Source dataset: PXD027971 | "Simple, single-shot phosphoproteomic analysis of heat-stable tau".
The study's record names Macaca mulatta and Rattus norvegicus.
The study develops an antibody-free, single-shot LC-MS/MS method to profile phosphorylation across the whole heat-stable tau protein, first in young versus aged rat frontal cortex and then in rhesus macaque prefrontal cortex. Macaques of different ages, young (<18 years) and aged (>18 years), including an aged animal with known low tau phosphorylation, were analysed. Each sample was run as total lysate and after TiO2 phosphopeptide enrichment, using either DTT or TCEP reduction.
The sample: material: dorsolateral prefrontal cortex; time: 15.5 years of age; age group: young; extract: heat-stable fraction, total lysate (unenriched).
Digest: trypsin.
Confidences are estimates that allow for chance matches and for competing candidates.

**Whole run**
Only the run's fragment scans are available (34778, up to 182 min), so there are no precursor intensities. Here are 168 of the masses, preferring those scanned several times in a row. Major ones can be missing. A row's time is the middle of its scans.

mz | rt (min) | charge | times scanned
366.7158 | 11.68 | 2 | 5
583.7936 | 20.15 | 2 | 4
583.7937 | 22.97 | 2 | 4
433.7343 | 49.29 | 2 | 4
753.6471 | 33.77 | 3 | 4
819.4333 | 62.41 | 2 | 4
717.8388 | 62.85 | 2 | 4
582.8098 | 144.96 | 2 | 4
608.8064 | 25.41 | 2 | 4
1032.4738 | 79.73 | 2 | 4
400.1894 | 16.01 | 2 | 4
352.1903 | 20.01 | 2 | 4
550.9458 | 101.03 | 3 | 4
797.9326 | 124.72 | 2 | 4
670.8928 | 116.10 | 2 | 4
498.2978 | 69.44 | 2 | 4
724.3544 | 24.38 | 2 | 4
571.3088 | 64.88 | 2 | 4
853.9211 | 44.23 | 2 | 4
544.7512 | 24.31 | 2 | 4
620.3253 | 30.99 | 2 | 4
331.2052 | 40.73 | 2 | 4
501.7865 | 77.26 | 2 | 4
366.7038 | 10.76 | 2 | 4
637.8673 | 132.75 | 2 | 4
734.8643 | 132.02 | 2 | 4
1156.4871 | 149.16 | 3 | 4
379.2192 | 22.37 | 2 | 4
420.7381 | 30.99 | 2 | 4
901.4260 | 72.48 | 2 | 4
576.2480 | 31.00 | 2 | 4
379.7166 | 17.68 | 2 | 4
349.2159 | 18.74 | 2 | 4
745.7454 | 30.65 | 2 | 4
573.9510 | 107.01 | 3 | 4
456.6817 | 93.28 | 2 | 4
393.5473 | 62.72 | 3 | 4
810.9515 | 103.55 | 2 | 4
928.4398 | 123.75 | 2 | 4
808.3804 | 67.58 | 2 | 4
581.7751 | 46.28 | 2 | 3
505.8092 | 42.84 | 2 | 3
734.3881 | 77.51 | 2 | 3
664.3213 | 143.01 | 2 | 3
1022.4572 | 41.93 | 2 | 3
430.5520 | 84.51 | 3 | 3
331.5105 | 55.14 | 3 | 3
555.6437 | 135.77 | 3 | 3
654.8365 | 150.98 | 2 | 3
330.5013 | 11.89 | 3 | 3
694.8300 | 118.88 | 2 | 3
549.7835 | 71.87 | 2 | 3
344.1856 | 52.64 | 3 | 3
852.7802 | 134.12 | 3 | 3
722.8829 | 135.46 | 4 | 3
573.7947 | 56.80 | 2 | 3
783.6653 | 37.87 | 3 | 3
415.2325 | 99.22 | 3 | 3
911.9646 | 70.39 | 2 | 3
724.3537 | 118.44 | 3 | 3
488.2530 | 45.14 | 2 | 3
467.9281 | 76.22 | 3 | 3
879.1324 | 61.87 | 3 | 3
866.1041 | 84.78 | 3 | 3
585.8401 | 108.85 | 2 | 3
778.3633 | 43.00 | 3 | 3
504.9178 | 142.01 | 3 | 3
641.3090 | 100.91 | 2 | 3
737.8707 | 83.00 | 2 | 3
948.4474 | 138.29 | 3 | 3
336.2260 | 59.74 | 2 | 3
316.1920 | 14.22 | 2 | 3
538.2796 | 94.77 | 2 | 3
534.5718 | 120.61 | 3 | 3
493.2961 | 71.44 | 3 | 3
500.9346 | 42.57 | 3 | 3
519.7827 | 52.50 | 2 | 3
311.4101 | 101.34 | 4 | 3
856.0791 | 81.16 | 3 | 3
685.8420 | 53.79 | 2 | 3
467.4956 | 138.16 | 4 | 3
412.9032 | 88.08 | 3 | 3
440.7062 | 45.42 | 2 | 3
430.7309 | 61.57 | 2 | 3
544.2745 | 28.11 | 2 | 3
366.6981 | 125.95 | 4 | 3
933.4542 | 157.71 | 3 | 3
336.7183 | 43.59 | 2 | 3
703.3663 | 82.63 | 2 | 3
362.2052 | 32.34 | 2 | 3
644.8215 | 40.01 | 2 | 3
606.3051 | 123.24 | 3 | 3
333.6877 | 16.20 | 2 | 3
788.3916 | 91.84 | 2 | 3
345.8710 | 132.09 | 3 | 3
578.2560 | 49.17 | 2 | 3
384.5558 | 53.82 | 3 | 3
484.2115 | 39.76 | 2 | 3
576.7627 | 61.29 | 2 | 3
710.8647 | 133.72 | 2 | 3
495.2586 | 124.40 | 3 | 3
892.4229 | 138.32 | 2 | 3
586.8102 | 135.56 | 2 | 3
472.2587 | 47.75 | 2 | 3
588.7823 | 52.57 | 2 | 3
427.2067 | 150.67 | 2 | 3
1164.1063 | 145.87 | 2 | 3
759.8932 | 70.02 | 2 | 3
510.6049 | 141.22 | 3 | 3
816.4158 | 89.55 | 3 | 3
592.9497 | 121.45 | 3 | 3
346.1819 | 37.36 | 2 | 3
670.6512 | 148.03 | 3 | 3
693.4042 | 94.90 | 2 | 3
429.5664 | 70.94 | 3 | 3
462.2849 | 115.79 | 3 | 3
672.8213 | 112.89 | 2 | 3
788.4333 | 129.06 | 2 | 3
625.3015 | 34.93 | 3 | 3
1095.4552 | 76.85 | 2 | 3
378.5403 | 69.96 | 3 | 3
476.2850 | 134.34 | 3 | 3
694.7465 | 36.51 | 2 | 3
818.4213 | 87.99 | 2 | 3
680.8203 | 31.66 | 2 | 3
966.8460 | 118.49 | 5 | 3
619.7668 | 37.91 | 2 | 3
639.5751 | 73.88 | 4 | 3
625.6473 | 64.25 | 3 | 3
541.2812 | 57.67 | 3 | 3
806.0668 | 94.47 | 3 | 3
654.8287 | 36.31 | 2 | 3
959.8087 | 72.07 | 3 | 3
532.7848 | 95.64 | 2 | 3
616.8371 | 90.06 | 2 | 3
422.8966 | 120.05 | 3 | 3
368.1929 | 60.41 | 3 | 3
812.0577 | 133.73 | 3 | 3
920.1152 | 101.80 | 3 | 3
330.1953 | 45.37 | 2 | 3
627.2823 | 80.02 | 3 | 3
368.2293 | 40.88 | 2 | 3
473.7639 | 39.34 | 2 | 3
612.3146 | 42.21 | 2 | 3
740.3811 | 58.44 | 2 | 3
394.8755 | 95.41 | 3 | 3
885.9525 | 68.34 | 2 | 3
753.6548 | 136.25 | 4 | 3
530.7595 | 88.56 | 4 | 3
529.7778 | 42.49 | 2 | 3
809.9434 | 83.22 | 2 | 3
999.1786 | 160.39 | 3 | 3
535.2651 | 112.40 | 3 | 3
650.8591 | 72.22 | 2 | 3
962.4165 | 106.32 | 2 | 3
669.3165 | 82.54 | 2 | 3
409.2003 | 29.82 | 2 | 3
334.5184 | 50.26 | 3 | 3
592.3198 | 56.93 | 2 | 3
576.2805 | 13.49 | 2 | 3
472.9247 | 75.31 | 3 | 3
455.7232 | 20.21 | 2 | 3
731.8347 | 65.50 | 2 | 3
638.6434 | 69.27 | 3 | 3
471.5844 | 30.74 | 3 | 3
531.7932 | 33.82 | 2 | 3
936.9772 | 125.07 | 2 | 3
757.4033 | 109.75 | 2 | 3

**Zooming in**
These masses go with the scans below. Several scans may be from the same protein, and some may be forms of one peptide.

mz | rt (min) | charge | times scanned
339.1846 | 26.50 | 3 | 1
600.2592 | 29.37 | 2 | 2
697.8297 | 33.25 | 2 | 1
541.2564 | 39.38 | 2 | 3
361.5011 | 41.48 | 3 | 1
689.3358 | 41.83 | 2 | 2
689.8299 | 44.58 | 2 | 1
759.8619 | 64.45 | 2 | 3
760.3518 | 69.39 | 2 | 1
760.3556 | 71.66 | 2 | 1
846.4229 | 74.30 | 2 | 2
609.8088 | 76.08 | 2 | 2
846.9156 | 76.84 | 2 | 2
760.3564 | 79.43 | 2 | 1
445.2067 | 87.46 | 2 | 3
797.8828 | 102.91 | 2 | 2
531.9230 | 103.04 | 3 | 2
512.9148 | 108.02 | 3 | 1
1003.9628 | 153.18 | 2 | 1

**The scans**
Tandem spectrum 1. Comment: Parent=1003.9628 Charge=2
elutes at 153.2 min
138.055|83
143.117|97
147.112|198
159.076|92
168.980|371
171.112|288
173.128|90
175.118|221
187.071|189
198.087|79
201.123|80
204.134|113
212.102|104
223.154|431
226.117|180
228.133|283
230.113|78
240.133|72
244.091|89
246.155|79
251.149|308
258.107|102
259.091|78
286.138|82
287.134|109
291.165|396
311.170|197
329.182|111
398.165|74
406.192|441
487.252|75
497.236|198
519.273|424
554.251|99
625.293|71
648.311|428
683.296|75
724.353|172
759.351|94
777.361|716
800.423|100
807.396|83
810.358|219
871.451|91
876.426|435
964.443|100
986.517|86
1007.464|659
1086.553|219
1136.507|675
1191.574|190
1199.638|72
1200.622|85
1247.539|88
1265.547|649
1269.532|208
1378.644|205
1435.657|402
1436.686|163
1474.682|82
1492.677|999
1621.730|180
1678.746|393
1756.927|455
Match: VAGTGEGGLEEMVEELN[Deamidated]SGK - 99%
Source protein: Drebrin-like protein (DBNL, A0A1D5QWS7)
Fragment ions: y14 = 1492.677, y7 = 777.361, y10 = 1136.507, y9 = 1007.464, y11 = 1265.547, y4 = 406.192, y8 = 876.426, y6 = 648.311, y5 = 519.273, y13 = 1435.657, y3 = 291.165, y16 = 1678.746, b2 = 171.112, b3 = 228.133, y12 = 1378.644, y1 = 147.112, b6-18 = 497.236, b4-18 = 311.170, int GE = 187.071, y15 = 1621.730, b9-18 = 724.353, y2 = 204.134, b4 = 329.182, int AGTG = 287.134, int AGT-18 = 212.102, b7-18 = 554.251, a2 = 143.117, y7-18 = 759.351, int GT = 159.076, int GEG = 244.091, y11-18 = 1247.539, y14-18 = 1474.682, int AGT = 230.113, int EE = 259.091

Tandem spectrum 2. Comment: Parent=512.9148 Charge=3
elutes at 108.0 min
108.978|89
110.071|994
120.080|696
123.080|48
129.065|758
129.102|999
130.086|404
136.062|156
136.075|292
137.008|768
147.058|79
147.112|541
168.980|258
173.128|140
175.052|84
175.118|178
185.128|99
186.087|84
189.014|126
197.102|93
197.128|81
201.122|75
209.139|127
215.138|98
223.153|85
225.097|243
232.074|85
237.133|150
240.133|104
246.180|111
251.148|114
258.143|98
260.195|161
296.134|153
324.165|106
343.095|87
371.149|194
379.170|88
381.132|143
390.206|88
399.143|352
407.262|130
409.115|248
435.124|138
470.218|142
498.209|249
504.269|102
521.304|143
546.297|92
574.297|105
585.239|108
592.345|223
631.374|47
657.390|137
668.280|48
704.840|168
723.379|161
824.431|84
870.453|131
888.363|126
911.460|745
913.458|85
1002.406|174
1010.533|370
Match: GACASHVSTMANFLK - 99%
Source protein: Drebrin-like protein (DBNL, A0A1D5QWS7)
Fragment ions: y1-18 = 129.102, immonium H = 110.071, b2 = 129.065, y8 = 911.460, immonium F = 120.080, y1 = 147.112, y1-17 = 130.086, y9 = 1010.533, int CASH = 399.143, int SH = 225.097, y5 = 592.345, y13^2+ = 704.840, y2 = 260.195, y6 = 723.379, int ASH = 296.134, int HV = 237.133, y4 = 521.304, y3 = 407.262, int HV-28 = 209.139, int SHV = 324.165, y10^2+ = 574.297, int SH-28 = 197.102, b3 = 232.074, y7 = 824.431, int AN = 186.087, int AC = 175.052, int AC-28 = 147.058

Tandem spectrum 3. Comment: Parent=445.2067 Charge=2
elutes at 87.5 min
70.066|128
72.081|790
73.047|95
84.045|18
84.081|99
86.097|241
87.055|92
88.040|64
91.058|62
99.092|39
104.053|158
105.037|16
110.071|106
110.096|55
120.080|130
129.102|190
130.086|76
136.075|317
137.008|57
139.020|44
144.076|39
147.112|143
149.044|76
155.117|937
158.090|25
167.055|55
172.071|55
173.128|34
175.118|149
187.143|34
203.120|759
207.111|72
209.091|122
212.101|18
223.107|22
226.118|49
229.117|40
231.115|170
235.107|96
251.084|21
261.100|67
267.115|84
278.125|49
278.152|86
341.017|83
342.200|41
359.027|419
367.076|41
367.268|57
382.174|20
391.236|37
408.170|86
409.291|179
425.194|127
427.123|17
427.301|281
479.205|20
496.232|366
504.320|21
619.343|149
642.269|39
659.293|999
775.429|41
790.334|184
Match: VMYAFCR - 99%
Source protein: Drebrin-like protein (DBNL, A0A1D5QWS7)
Fragment ions: y5 = 659.293, immonium V = 72.081, a2 = 203.120, y4 = 496.232, immonium Y = 136.075, y6 = 790.334, b2 = 231.115, immonium M = 104.053, y1 = 175.118, immonium F = 120.080, y3 = 425.194, int YA = 235.107, y3-17 = 408.170, int YA-28 = 207.111, y2-17 = 261.100, y2 = 278.125, y5-17 = 642.269, y1-17 = 158.090, int FC = 251.084, y4-17 = 479.205, int YAF = 382.174

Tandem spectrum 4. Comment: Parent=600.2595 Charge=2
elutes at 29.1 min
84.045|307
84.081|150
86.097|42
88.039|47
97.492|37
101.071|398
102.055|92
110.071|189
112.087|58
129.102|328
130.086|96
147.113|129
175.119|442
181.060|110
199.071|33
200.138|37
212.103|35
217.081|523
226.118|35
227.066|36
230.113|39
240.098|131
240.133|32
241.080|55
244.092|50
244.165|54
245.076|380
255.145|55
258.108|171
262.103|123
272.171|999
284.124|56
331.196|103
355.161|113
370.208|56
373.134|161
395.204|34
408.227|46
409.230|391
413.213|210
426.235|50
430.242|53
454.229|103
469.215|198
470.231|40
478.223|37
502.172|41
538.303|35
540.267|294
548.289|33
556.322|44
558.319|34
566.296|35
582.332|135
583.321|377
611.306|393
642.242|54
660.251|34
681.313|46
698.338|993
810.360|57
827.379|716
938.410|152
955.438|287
Match: DEQESAMHPR - 99%
Source protein: Drebrin-like protein (DBNL, A0A1D5QWS7)
Fragment ions: y2 = 272.171, y6 = 698.338, y7 = 827.379, a2 = 217.081, y1 = 175.119, immonium Q = 101.071, y5 = 611.306, y3 = 409.230, b2 = 245.076, immonium E-18 = 84.045, y4 = 540.267, y8 = 955.438, y8-18^2+ = 469.215, immonium H = 110.071, int EQ = 258.108, b3 = 373.134, y8-17 = 938.410, int EQ-18 = 240.098, immonium E = 102.055, immonium R-17 = 112.087, y7-17 = 810.360, y2-17 = 255.145, a1 = 88.039, y6-17 = 681.313, b4 = 502.172, int EQ-28 = 230.113, y8^2+ = 478.223, b2-18 = 227.066, b6 = 660.251

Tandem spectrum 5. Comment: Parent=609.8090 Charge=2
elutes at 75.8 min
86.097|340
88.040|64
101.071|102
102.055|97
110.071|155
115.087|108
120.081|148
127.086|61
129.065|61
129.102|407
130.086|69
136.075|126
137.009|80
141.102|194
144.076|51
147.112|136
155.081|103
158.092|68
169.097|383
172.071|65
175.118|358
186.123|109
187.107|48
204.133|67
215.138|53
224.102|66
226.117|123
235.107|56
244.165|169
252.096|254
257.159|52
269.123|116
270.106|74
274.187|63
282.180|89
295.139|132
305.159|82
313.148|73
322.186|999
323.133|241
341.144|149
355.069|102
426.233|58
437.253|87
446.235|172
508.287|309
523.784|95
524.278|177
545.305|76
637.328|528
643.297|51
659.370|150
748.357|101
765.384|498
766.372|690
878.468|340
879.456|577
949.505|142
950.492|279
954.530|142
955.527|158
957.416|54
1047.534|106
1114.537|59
Match: NGPALQ[Deamidated]EAYVR - 70%; alternatively N[Deamidated]GPALQEAYVR - 25%
Source protein: Drebrin-like protein (DBNL, A0A1D5QWS7)
Fragment ions (first sequence): y6 = 766.372, y7 = 879.456, y5 = 637.328, int PA = 169.097, y1 = 175.118, immonium L/I = 86.097, y4 = 508.287, y8 = 950.492, b3-17 = 252.096, b4-17 = 323.133, int PA-28 = 141.102, y9^2+ = 524.278, immonium Y = 136.075, int GPA = 226.117, b3 = 269.123, y9 = 1047.534, int GP = 155.081, y6-18 = 748.357, immonium E = 102.055, int PAL = 282.180, y3 = 437.253, y1-17 = 158.092, b2 = 172.071, y2 = 274.187, int GP-28 = 127.086, int AY = 235.107, y2-17 = 257.159, a2 = 144.076

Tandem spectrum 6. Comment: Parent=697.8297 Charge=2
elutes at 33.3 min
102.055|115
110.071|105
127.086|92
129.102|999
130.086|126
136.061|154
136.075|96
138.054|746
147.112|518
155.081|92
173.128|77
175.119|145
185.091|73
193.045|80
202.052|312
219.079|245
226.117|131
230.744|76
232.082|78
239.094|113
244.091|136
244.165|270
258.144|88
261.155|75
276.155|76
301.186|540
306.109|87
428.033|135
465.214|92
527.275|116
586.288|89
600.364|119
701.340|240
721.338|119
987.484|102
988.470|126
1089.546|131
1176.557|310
Match: AM[Oxidation]STTSVSSPQ[Deamidated]PGK - 80%
Source protein: Drebrin-like protein (DBNL, A0A1D5QWS7), if the peptide is right
Fragment ions: y1-18 = 129.102, y3 = 301.186, y1 = 147.112, y12 = 1176.557, b2 = 219.079, y7 = 701.340, y11 = 1089.546, y10 = 988.470, y1-17 = 130.086, y5 = 527.275, b2-64 = 155.081, b3 = 306.109

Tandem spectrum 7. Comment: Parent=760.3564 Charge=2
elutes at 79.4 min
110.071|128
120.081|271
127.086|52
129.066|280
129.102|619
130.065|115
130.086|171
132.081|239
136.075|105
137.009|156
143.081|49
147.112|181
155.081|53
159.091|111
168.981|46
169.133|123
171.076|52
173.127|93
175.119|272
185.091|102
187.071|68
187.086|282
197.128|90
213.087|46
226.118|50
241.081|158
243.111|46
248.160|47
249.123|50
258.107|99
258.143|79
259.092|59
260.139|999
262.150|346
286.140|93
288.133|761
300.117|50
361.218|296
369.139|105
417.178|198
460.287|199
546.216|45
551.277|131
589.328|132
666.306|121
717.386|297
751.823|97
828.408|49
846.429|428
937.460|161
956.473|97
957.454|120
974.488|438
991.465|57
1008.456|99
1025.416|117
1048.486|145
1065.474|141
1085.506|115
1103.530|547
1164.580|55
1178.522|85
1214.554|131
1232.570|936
Match: TWEEQQ[Deamidated]QEVVSR - 98%
Source protein: Drebrin-like protein (DBNL, A0A1D5QWS7)
Fragment ions: a2 = 260.139, y10 = 1232.570, b2 = 288.133, y9 = 1103.530, y8 = 974.488, y7 = 846.429, y2 = 262.150, y6 = 717.386, y3 = 361.218, y1 = 175.119, y4 = 460.287, b3 = 417.178, int EE-18 = 241.081, y5 = 589.328, y10-18 = 1214.554, y8-17 = 957.454, immonium W = 159.091, int EQ = 258.107, y8-18 = 956.473, int EE = 259.092, b4 = 546.216

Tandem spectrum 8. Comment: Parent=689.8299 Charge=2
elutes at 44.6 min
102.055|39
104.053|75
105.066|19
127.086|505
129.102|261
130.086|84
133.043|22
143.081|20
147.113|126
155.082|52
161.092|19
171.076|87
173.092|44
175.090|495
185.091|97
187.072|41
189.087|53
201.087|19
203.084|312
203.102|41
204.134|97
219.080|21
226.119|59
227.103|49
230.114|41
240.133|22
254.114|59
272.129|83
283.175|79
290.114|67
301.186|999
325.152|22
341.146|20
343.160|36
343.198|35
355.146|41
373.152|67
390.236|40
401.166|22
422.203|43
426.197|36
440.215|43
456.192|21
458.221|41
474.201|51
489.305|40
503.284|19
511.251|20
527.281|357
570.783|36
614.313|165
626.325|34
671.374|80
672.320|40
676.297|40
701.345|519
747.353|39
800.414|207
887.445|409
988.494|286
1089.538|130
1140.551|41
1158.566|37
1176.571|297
Match: AMSTTSVSSPQ[Deamidated]PGK - 98%
Source protein: Drebrin-like protein (DBNL, A0A1D5QWS7)
Fragment ions: y3 = 301.186, y7 = 701.345, int PG-28 = 127.086, a2 = 175.090, y9 = 887.445, y5 = 527.281, b2 = 203.084, y12 = 1176.571, y10 = 988.494, y1-18 = 129.102, y8 = 800.414, y6 = 614.313, y11 = 1089.538, y1 = 147.113, y2 = 204.134, int SP = 185.091, int ST-18 = 171.076, y1-17 = 130.086, y3-18 = 283.175, immonium M = 104.053, b3 = 290.114, b4-18 = 373.152, int ST = 189.087, int PG = 155.082, b5-18 = 474.201, int PQ[Deamidated] = 227.103, int TT = 203.102, y12-18 = 1158.566, int SSPQ[Deamidated] = 401.166, int MS = 219.080, int ST-28 = 161.092

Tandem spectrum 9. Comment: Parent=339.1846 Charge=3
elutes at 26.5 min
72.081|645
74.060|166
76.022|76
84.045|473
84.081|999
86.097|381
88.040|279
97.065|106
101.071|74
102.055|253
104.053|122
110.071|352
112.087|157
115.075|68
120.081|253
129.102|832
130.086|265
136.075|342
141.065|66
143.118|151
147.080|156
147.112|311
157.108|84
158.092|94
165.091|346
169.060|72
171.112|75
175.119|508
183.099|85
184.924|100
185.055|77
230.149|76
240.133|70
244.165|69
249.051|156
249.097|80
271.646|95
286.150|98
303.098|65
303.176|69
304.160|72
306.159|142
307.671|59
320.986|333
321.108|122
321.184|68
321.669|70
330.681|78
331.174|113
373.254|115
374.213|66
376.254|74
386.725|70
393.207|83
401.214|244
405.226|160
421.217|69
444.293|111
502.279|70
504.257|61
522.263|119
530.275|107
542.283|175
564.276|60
Match: RRAEEAQR - 90%
Source protein: Drebrin-like protein (DBNL, A0A1D5QWS7)
Fragment ions: y1 = 175.119, immonium E-18 = 84.045, immonium E = 102.055, immonium R-17 = 112.087, y2-17 = 286.150, y1-17 = 158.092, b2^2+ = 157.108, immonium Q = 101.071, b5^2+ = 321.669, y2 = 303.176, b7^2+ = 421.217, y3 = 374.213

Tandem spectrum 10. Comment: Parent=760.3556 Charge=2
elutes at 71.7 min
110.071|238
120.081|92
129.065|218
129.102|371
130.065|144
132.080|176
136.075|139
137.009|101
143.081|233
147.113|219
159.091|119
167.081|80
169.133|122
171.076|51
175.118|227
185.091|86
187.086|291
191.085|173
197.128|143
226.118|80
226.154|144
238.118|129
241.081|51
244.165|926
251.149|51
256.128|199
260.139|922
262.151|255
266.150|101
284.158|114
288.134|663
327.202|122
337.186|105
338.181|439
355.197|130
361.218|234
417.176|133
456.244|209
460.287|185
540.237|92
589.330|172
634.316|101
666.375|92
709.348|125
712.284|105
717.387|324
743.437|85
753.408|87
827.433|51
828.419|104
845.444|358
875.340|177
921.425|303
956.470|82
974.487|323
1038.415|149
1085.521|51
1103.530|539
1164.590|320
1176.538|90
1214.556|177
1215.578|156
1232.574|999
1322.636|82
Same precursor as scan 7, but 8 min earlier. A modification may sit on another residue here, which would move the fragments between the two sites. The peaks in common include scan 7's y2, y3, y4, y5, y6, y8, y9 and y10.
Match: TWEEQ[Deamidated]QQEVVSR - 99%
Source protein: Drebrin-like protein (DBNL, A0A1D5QWS7)
Fragment ions: y10 = 1232.574, a2 = 260.139, b2 = 288.134, y9 = 1103.530, y7 = 845.444, y6 = 717.387, y8 = 974.487, y2 = 262.151, y3 = 361.218, y1 = 175.118, int QEVV = 456.244, y4 = 460.287, y10-18 = 1214.556, y5 = 589.330, b3 = 417.176, immonium W = 159.091, y7-17 = 828.419, y8-18 = 956.470, y7-18 = 827.433, y9-18 = 1085.521

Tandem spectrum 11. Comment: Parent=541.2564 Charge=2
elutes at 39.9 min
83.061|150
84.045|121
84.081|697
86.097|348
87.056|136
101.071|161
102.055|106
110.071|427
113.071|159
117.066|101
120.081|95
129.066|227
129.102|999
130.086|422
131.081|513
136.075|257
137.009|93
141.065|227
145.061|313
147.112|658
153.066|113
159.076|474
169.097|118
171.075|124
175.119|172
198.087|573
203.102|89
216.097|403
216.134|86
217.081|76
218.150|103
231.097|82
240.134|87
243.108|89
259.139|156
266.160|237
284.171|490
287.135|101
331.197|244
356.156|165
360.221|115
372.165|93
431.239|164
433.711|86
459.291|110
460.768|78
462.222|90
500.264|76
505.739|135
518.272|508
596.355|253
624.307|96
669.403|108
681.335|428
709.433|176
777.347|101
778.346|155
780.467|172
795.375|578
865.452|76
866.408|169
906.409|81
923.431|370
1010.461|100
Match: ASGANYSFHK - 99%
Source protein: Drebrin-like protein (DBNL, A0A1D5QWS7)
Fragment ions: y1-18 = 129.102, immonium K-17 = 84.081, y1 = 147.112, y6 = 795.375, b3-18 = 198.087, a2 = 131.081, y4 = 518.272, y2 = 284.171, b2 = 159.076, y5 = 681.335, immonium H = 110.071, y1-17 = 130.086, b3 = 216.097, y8 = 923.431, int SG = 145.061, immonium Y = 136.075, y2-18 = 266.160, int GA = 129.066, b2-18 = 141.065, y7 = 866.408, y3 = 431.239, int GA-28 = 101.071, a4 = 259.139, y6-17 = 778.346, immonium N = 87.056, y9^2+ = 505.739, int SG-28 = 117.066, b4 = 287.135, y9 = 1010.461, immonium F = 120.081, int SFH = 372.165, y8^2+ = 462.222, int GAN = 243.108, y7^2+ = 433.711, y8-17 = 906.409, y4-18 = 500.264

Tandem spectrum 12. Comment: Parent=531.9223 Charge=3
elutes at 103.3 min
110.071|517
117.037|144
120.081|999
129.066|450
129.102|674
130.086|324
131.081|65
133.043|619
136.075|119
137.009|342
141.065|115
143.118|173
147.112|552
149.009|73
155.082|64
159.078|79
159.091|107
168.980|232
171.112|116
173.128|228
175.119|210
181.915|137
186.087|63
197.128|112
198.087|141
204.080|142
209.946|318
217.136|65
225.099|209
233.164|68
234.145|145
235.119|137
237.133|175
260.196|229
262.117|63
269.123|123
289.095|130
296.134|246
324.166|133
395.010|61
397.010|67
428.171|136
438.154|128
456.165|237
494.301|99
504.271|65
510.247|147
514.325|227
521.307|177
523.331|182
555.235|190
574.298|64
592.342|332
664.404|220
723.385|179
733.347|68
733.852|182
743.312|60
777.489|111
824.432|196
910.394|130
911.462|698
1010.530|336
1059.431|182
Compared with scan 2, the neutral mass is about 57.02 Da heavier. Recurring here: that scan's y2, y4, y5, y6, y7, y8, y9 and y10^2+. Shifted by that mass, divided by the ion's charge: scan 2's b3 to 289.095, y13^2+ to 733.347.
Match: GAC[Carbamidomethyl]ASHVSTMANFLK - 99%
Source protein: Drebrin-like protein (DBNL, A0A1D5QWS7)
Fragment ions: immonium F = 120.081, y8 = 911.462, y1-18 = 129.102, immonium C(cam) = 133.043, y1 = 147.112, immonium H = 110.071, b2 = 129.066, y9 = 1010.530, y5 = 592.342, y1-17 = 130.086, int ASH = 296.134, int C[Carbamidomethyl]ASH = 456.165, y2 = 260.196, y7 = 824.432, y6 = 723.385, y4 = 521.307, int SHV = 324.166, b3 = 289.095, y13^2+ = 733.347, y10^2+ = 574.298

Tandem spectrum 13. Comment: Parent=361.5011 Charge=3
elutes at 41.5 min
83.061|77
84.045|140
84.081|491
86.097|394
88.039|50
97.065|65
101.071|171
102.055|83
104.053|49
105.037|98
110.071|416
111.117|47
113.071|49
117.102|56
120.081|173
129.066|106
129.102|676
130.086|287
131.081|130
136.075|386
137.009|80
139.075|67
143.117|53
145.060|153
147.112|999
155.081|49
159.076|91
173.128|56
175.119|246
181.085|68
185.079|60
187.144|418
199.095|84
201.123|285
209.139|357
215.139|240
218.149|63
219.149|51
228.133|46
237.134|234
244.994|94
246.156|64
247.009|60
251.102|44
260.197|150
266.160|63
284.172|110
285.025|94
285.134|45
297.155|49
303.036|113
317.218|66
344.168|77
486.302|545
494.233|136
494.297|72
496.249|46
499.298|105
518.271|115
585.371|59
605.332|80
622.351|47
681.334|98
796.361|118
Compared with scan 11, this peptide measures about 0.98 Da heavier. Shared peaks include scan 11's b2, y1, y2, y4 and y5. Shifted by that mass: that scan's y6 to 796.361.
Match: ASGAN[Deamidated]YSFHK - 98%
Source protein: Drebrin-like protein (DBNL, A0A1D5QWS7)
Fragment ions: y1 = 147.112, y1-18 = 129.102, immonium K-17 = 84.081, immonium H = 110.071, immonium Y = 136.075, y1-17 = 130.086, immonium F = 120.081, a2 = 131.081, y6 = 796.361, y4 = 518.271, y2 = 284.172, y5 = 681.334, b2 = 159.076, y2-18 = 266.160

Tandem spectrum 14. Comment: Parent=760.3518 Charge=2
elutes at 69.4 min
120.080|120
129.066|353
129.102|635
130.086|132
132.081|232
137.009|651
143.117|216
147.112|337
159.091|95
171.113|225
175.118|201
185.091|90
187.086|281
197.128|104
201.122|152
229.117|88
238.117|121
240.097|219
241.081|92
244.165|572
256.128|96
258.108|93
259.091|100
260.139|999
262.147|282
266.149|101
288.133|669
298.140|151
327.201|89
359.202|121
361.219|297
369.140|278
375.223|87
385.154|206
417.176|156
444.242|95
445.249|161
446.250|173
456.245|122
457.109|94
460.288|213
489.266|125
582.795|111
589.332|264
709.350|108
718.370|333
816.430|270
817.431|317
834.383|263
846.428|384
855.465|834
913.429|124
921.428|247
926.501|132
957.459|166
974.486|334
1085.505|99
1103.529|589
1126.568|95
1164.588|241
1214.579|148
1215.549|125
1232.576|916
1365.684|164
Same precursor as scan 10, but 2 min earlier. A modification may sit on another residue here, which would move the fragments between the two sites. Shared peaks include scan 10's y1, y2, y3, y4, y5, y8, y9 and y10.
Match: TWEEQQQ[Deamidated]EVVSR - 98%
Source protein: Drebrin-like protein (DBNL, A0A1D5QWS7)
Fragment ions: a2 = 260.139, y10 = 1232.576, b2 = 288.133, y9 = 1103.529, y7 = 846.428, y8 = 974.486, y6 = 718.370, y3 = 361.219, y2 = 262.147, y5 = 589.332, y4 = 460.288, y1 = 175.118, y8-17 = 957.459, b3 = 417.176, y10-17 = 1215.549, immonium W = 159.091

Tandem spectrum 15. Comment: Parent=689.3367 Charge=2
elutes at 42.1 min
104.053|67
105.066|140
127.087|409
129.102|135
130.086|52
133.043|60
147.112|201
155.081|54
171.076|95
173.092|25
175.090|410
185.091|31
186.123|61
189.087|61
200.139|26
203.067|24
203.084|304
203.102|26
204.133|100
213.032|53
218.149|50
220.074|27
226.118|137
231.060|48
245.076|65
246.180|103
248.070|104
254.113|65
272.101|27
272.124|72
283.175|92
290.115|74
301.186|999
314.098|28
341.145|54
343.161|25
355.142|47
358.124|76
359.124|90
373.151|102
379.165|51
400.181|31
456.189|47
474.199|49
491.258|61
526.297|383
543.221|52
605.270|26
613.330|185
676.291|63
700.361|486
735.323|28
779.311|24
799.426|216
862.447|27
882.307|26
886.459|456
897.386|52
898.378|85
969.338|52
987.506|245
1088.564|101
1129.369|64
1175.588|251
Against scan 8, this peptide measures about 0.99 Da lighter. Shared peaks include that scan's b2, b3, y1, y2 and y3. Moved by the same mass: that scan's y5 to 526.297, y6 to 613.330, y7 to 700.361, y8 to 799.426, y9 to 886.459.
Match: AMSTTSVSSPQPGK - 99%
Source protein: Drebrin-like protein (DBNL, A0A1D5QWS7)
Fragment ions: y3 = 301.186, y7 = 700.361, y9 = 886.459, a2 = 175.090, int PG-28 = 127.087, y5 = 526.297, b2 = 203.084, y12 = 1175.588, y10 = 987.506, y8 = 799.426, y1 = 147.112, y6 = 613.330, int PQ = 226.118, y1-18 = 129.102, b4-18 = 373.151, y11 = 1088.564, y2 = 204.133, int ST-18 = 171.076, y3-18 = 283.175, b3 = 290.115, int SSP = 272.124, immonium M = 104.053, int SSP-18 = 254.113, y2-18 = 186.123, int ST = 189.087, int PG = 155.081, y1-17 = 130.086, b5-18 = 474.199, int SSPQ = 400.181, int SP = 185.091, int TT = 203.102

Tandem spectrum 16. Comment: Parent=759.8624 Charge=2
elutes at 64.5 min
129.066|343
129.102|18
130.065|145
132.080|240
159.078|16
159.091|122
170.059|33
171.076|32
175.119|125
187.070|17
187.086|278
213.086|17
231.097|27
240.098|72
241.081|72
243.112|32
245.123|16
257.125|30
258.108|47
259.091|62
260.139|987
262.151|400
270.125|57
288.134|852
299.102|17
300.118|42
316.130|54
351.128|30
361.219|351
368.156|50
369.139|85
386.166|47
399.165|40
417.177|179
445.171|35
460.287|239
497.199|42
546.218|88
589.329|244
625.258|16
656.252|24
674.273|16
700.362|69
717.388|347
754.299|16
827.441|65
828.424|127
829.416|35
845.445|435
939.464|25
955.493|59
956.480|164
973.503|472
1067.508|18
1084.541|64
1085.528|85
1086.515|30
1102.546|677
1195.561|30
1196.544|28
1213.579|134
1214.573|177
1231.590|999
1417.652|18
Compared with scan 14, this peptide measures about 0.98 Da lighter. Recurring here: scan 14's b2, b3, y1, y2, y3, y4 and y5. Shifted by that mass: that scan's y6 to 717.388, y7 to 845.445, y8 to 973.503, y9 to 1102.546, y10 to 1231.590.
Match: TWEEQQQEVVSR - 99%
Source protein: Drebrin-like protein (DBNL, A0A1D5QWS7)
Fragment ions: y10 = 1231.590, a2 = 260.139, b2 = 288.134, y9 = 1102.546, y8 = 973.503, y7 = 845.445, y2 = 262.151, y3 = 361.219, y6 = 717.388, y5 = 589.329, y4 = 460.287, b3 = 417.177, y10-17 = 1214.573, y8-17 = 956.480, y10-18 = 1213.579, y7-17 = 828.424, y1 = 175.119, immonium W = 159.091, b4 = 546.218, y9-17 = 1085.528, int EQ-18 = 240.098, int EE-18 = 241.081, y6-17 = 700.362, y7-18 = 827.441, y9-18 = 1084.541, int EE = 259.091, y8-18 = 955.493, b2-18 = 270.125, int WE = 316.130, int EQQ-18 = 368.156, int EQQ = 386.166, int EQ = 258.108, b3-18 = 399.165, int WEE = 445.171, int QQ = 257.125, int EE-28 = 231.097, b5 = 674.273, y2-17 = 245.123

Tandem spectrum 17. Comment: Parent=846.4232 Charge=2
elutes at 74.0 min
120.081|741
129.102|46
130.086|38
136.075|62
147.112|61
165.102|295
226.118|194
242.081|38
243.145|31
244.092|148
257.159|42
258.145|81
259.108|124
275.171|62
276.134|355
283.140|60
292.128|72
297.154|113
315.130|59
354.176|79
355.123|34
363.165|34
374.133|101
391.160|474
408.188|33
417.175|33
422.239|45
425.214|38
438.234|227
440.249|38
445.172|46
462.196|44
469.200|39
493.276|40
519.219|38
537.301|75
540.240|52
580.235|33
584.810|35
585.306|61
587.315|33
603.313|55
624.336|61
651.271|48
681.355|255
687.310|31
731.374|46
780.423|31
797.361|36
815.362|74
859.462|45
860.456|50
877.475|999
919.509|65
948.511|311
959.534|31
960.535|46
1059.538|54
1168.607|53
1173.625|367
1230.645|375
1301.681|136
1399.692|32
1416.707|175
Match: FQDAGPQAPVGSVYQK - 99%
Source protein: Drebrin-like protein (DBNL, A0A1D5QWS7)
Fragment ions: y8 = 877.475, immonium F = 120.081, b3 = 391.160, y12 = 1230.645, y11 = 1173.625, b2 = 276.134, y9 = 948.511, y6 = 681.355, y3 = 438.234, int PQ = 226.118, y14 = 1416.707, int QD = 244.092, y13 = 1301.681, b2-17 = 259.108, int PQA = 297.154, b3-17 = 374.133, y2-17 = 258.145, int AGPQ = 354.176, y4 = 537.301, b8 = 815.362, int YQ = 292.128, y2 = 275.171, immonium Y = 136.075, y5 = 624.336, y1 = 147.112, int GPQ = 283.140, int QDA = 315.130, int PVGSVY = 603.313, y10-17 = 1059.538, y8-17 = 860.456, y1-18 = 129.102, b4-17 = 445.172, y8-18 = 859.462, b4 = 462.196, y2-18 = 257.159, int PQAPV = 493.276, b5 = 519.219, y1-17 = 130.086, int PVGSV = 440.249, b8-18 = 797.361, a3 = 363.165, y11^2+ = 587.315, y14-17 = 1399.692, y7 = 780.423

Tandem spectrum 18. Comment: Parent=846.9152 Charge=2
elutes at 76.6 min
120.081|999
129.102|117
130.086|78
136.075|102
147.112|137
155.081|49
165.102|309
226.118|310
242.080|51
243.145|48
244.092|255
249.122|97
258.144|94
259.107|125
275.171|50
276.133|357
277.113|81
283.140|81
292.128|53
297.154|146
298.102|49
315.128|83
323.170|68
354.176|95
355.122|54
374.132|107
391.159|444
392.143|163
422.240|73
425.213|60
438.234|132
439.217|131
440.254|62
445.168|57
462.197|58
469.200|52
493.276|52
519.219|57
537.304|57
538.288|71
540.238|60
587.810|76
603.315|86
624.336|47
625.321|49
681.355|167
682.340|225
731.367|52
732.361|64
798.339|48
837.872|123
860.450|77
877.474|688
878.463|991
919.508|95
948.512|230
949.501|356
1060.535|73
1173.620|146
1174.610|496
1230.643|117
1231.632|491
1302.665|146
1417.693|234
Match: FQDAGPQ[Deamidated]APVGSVYQK - 45%; alternatively FQDAGPQAPVGSVYQ[Deamidated]K - 20%
Source protein: Drebrin-like protein (DBNL, A0A1D5QWS7), if the peptide is right
Fragment ions (first sequence): immonium F = 120.081, y8 = 877.474, y11 = 1174.610, y12 = 1231.632, b3 = 391.159, b2 = 276.133, int AGP = 226.118, int QD = 244.092, y14 = 1417.693, y9 = 948.512, y6 = 681.355, y13 = 1302.665, y1 = 147.112, y3 = 438.234, b2-17 = 259.107, y1-18 = 129.102, b3-17 = 374.132, immonium Y = 136.075, y2-17 = 258.144, int PVGSVY = 603.315, int QDA = 315.128, y1-17 = 130.086, y8-17 = 860.450, y11^2+ = 587.810, y10-17 = 1060.535, b4 = 462.197, b4-17 = 445.168, y4 = 537.304, b5 = 519.219, int YQ = 292.128, y2 = 275.171, int GP = 155.081, b8-18 = 798.339, y5 = 624.336

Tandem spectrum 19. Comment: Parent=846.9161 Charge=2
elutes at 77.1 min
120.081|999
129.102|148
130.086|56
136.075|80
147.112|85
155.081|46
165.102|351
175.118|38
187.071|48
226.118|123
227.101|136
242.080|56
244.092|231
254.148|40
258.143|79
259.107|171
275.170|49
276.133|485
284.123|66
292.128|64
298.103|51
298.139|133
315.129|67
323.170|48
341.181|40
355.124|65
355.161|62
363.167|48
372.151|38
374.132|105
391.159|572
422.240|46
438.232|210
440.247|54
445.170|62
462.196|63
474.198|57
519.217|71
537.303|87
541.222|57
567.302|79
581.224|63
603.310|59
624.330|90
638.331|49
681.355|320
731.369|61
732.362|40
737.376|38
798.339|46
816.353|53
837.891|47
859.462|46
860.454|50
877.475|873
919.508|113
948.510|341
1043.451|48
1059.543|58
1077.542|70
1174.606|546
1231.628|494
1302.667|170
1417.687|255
Relative to scan 17, this peptide measures about 0.99 Da heavier. Shared peaks include that scan's y1, y2, y3, y4, y5, y6, y8 and y9. Shifted by that mass: scan 17's b8 to 816.353, y11 to 1174.606, y12 to 1231.628, y13 to 1302.667, y14 to 1417.687.
Match: FQDAGPQ[Deamidated]APVGSVYQK - 98%
Source protein: Drebrin-like protein (DBNL, A0A1D5QWS7)
Fragment ions: immonium F = 120.081, y8 = 877.475, b3 = 391.159, y11 = 1174.606, y12 = 1231.628, b2 = 276.133, y9 = 948.510, y6 = 681.355, y14 = 1417.687, int QD = 244.092, y3 = 438.232, b2-17 = 259.107, y13 = 1302.667, y1-18 = 129.102, int PQ[Deamidated] = 227.101, int PQ[Deamidated]A = 298.139, int AGP = 226.118, b3-17 = 374.132, y5 = 624.330, y4 = 537.303, y1 = 147.112, immonium Y = 136.075, y2-17 = 258.143, b5 = 519.217, int QDA = 315.129, int GPQ[Deamidated] = 284.123, int YQ = 292.128, b4 = 462.196, int AGPQ[Deamidated] = 355.161, b4-17 = 445.170, int PVGSVY = 603.310, y10-18 = 1059.543, y1-17 = 130.086, int PVGSV = 440.247, b8 = 816.353, y8-17 = 860.454, y2 = 275.170, int DA = 187.071, a3 = 363.167, int GP = 155.081, y8-18 = 859.462, b8-18 = 798.339, int PVGS = 341.181, int PVG = 254.148, int QDAG = 372.151

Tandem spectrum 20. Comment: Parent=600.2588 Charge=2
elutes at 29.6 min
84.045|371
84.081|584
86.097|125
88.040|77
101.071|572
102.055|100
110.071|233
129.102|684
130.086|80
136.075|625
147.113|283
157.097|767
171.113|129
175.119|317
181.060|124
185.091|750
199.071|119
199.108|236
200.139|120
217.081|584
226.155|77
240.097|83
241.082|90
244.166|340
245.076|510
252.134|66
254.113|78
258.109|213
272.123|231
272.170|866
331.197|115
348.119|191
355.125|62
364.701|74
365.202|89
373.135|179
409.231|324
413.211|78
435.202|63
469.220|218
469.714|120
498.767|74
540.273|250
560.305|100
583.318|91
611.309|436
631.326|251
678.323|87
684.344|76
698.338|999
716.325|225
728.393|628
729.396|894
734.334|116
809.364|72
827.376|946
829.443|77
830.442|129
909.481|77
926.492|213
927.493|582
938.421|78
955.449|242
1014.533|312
Same precursor as scan 4. Shared peaks include that scan's y1, y2, y3, y4, y5, y6, y7 and y8.
Match: DEQESAMHPR - 99%
Source protein: Drebrin-like protein (DBNL, A0A1D5QWS7)
Fragment ions: y6 = 698.338, y7 = 827.376, y2 = 272.170, a2 = 217.081, immonium Q = 101.071, b2 = 245.076, y5 = 611.309, immonium E-18 = 84.045, y3 = 409.231, y1 = 175.119, y4 = 540.273, y8 = 955.449, immonium H = 110.071, y8-18^2+ = 469.220, b3 = 373.135, y8-17^2+ = 469.714, immonium E = 102.055, y8-17 = 938.421, a1 = 88.040, y7-18 = 809.364, b3-18 = 355.125

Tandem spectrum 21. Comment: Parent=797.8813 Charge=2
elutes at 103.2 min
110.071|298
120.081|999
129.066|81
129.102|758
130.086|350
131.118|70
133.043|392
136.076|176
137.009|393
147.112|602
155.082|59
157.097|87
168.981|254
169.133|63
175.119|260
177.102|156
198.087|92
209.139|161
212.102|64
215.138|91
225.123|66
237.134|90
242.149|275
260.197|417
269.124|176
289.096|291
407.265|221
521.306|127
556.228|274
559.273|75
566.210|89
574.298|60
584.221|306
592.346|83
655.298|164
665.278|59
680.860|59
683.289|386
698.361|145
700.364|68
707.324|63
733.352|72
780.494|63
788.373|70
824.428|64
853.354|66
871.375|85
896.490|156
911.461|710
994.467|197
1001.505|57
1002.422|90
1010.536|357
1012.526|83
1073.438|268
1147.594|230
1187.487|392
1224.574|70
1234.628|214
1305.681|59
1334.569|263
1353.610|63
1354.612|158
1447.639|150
Match: GAC[Carbamidomethyl]ASHVSTMANFLK with an M+1 precursor - 99%
Source protein: Drebrin-like protein (DBNL, A0A1D5QWS7)
Fragment ions: immonium F = 120.081, y1-18 = 129.102, y8 = 911.461, y1 = 147.112, y2 = 260.197, immonium C(cam) = 133.043, b12 = 1187.487, b7 = 683.289, y9 = 1010.536, y1-17 = 130.086, b6 = 584.221, immonium H = 110.071, b3 = 289.096, a6 = 556.228, b11 = 1073.438, b13 = 1334.569, y10 = 1147.594, y3 = 407.265, y11 = 1234.628, a7 = 655.298, int HV-28 = 209.139, b14 = 1447.639, y4 = 521.306, b10 = 1002.422, int HV = 237.134, b6-18 = 566.210, b9 = 871.375, y5 = 592.346, b2 = 129.066, y13^2+ = 733.352, precursor-18^2+ = 788.373, b9-18 = 853.354, y7 = 824.428, y10^2+ = 574.298, b7-18 = 665.278, y12 = 1305.681

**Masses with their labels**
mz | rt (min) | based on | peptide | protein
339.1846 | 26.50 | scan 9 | RRAEEAQR | DBNL
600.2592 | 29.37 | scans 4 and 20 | DEQESAMHPR | DBNL
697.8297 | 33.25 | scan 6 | AM[Oxidation]STTSVSSPQ[Deamidated]PGK (uncertain) | DBNL, if the peptide is right
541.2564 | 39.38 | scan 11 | ASGANYSFHK | DBNL
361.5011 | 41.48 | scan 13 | ASGAN[Deamidated]YSFHK | DBNL
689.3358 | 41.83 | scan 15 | AMSTTSVSSPQPGK | DBNL
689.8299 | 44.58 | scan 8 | AMSTTSVSSPQ[Deamidated]PGK | DBNL
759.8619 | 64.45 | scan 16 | TWEEQQQEVVSR | DBNL
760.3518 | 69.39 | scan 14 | TWEEQQQ[Deamidated]EVVSR | DBNL
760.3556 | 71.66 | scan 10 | TWEEQ[Deamidated]QQEVVSR | DBNL
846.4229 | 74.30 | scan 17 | FQDAGPQAPVGSVYQK | DBNL
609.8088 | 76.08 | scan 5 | NGPALQ[Deamidated]EAYVR (site uncertain) | DBNL
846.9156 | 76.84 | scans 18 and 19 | FQDAGPQ[Deamidated]APVGSVYQK | DBNL
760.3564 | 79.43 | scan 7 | TWEEQQ[Deamidated]QEVVSR | DBNL
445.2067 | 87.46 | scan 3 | VMYAFCR | DBNL
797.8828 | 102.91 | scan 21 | GAC[Carbamidomethyl]ASHVSTMANFLK with an M+1 precursor | DBNL
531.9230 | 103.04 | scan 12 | GAC[Carbamidomethyl]ASHVSTMANFLK | DBNL
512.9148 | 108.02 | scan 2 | GACASHVSTMANFLK | DBNL
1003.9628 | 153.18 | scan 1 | VAGTGEGGLEEMVEELN[Deamidated]SGK | DBNL

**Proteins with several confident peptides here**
- Scans 1, 2, 3, 4, 5, 7, 8, 9, 10, 11, 12, 13, 14, 15, 16, 17, 19, 20 and 21: 10 peptides of Drebrin-like protein (DBNL, A0A1D5QWS7). These scans cover residues 8-18, 42-68, 95-109, 135-144, 149-164, 196-203, 236-247, 250-259 and 268-281 of its 388 residues. Scans 6 and 18 may belong here too.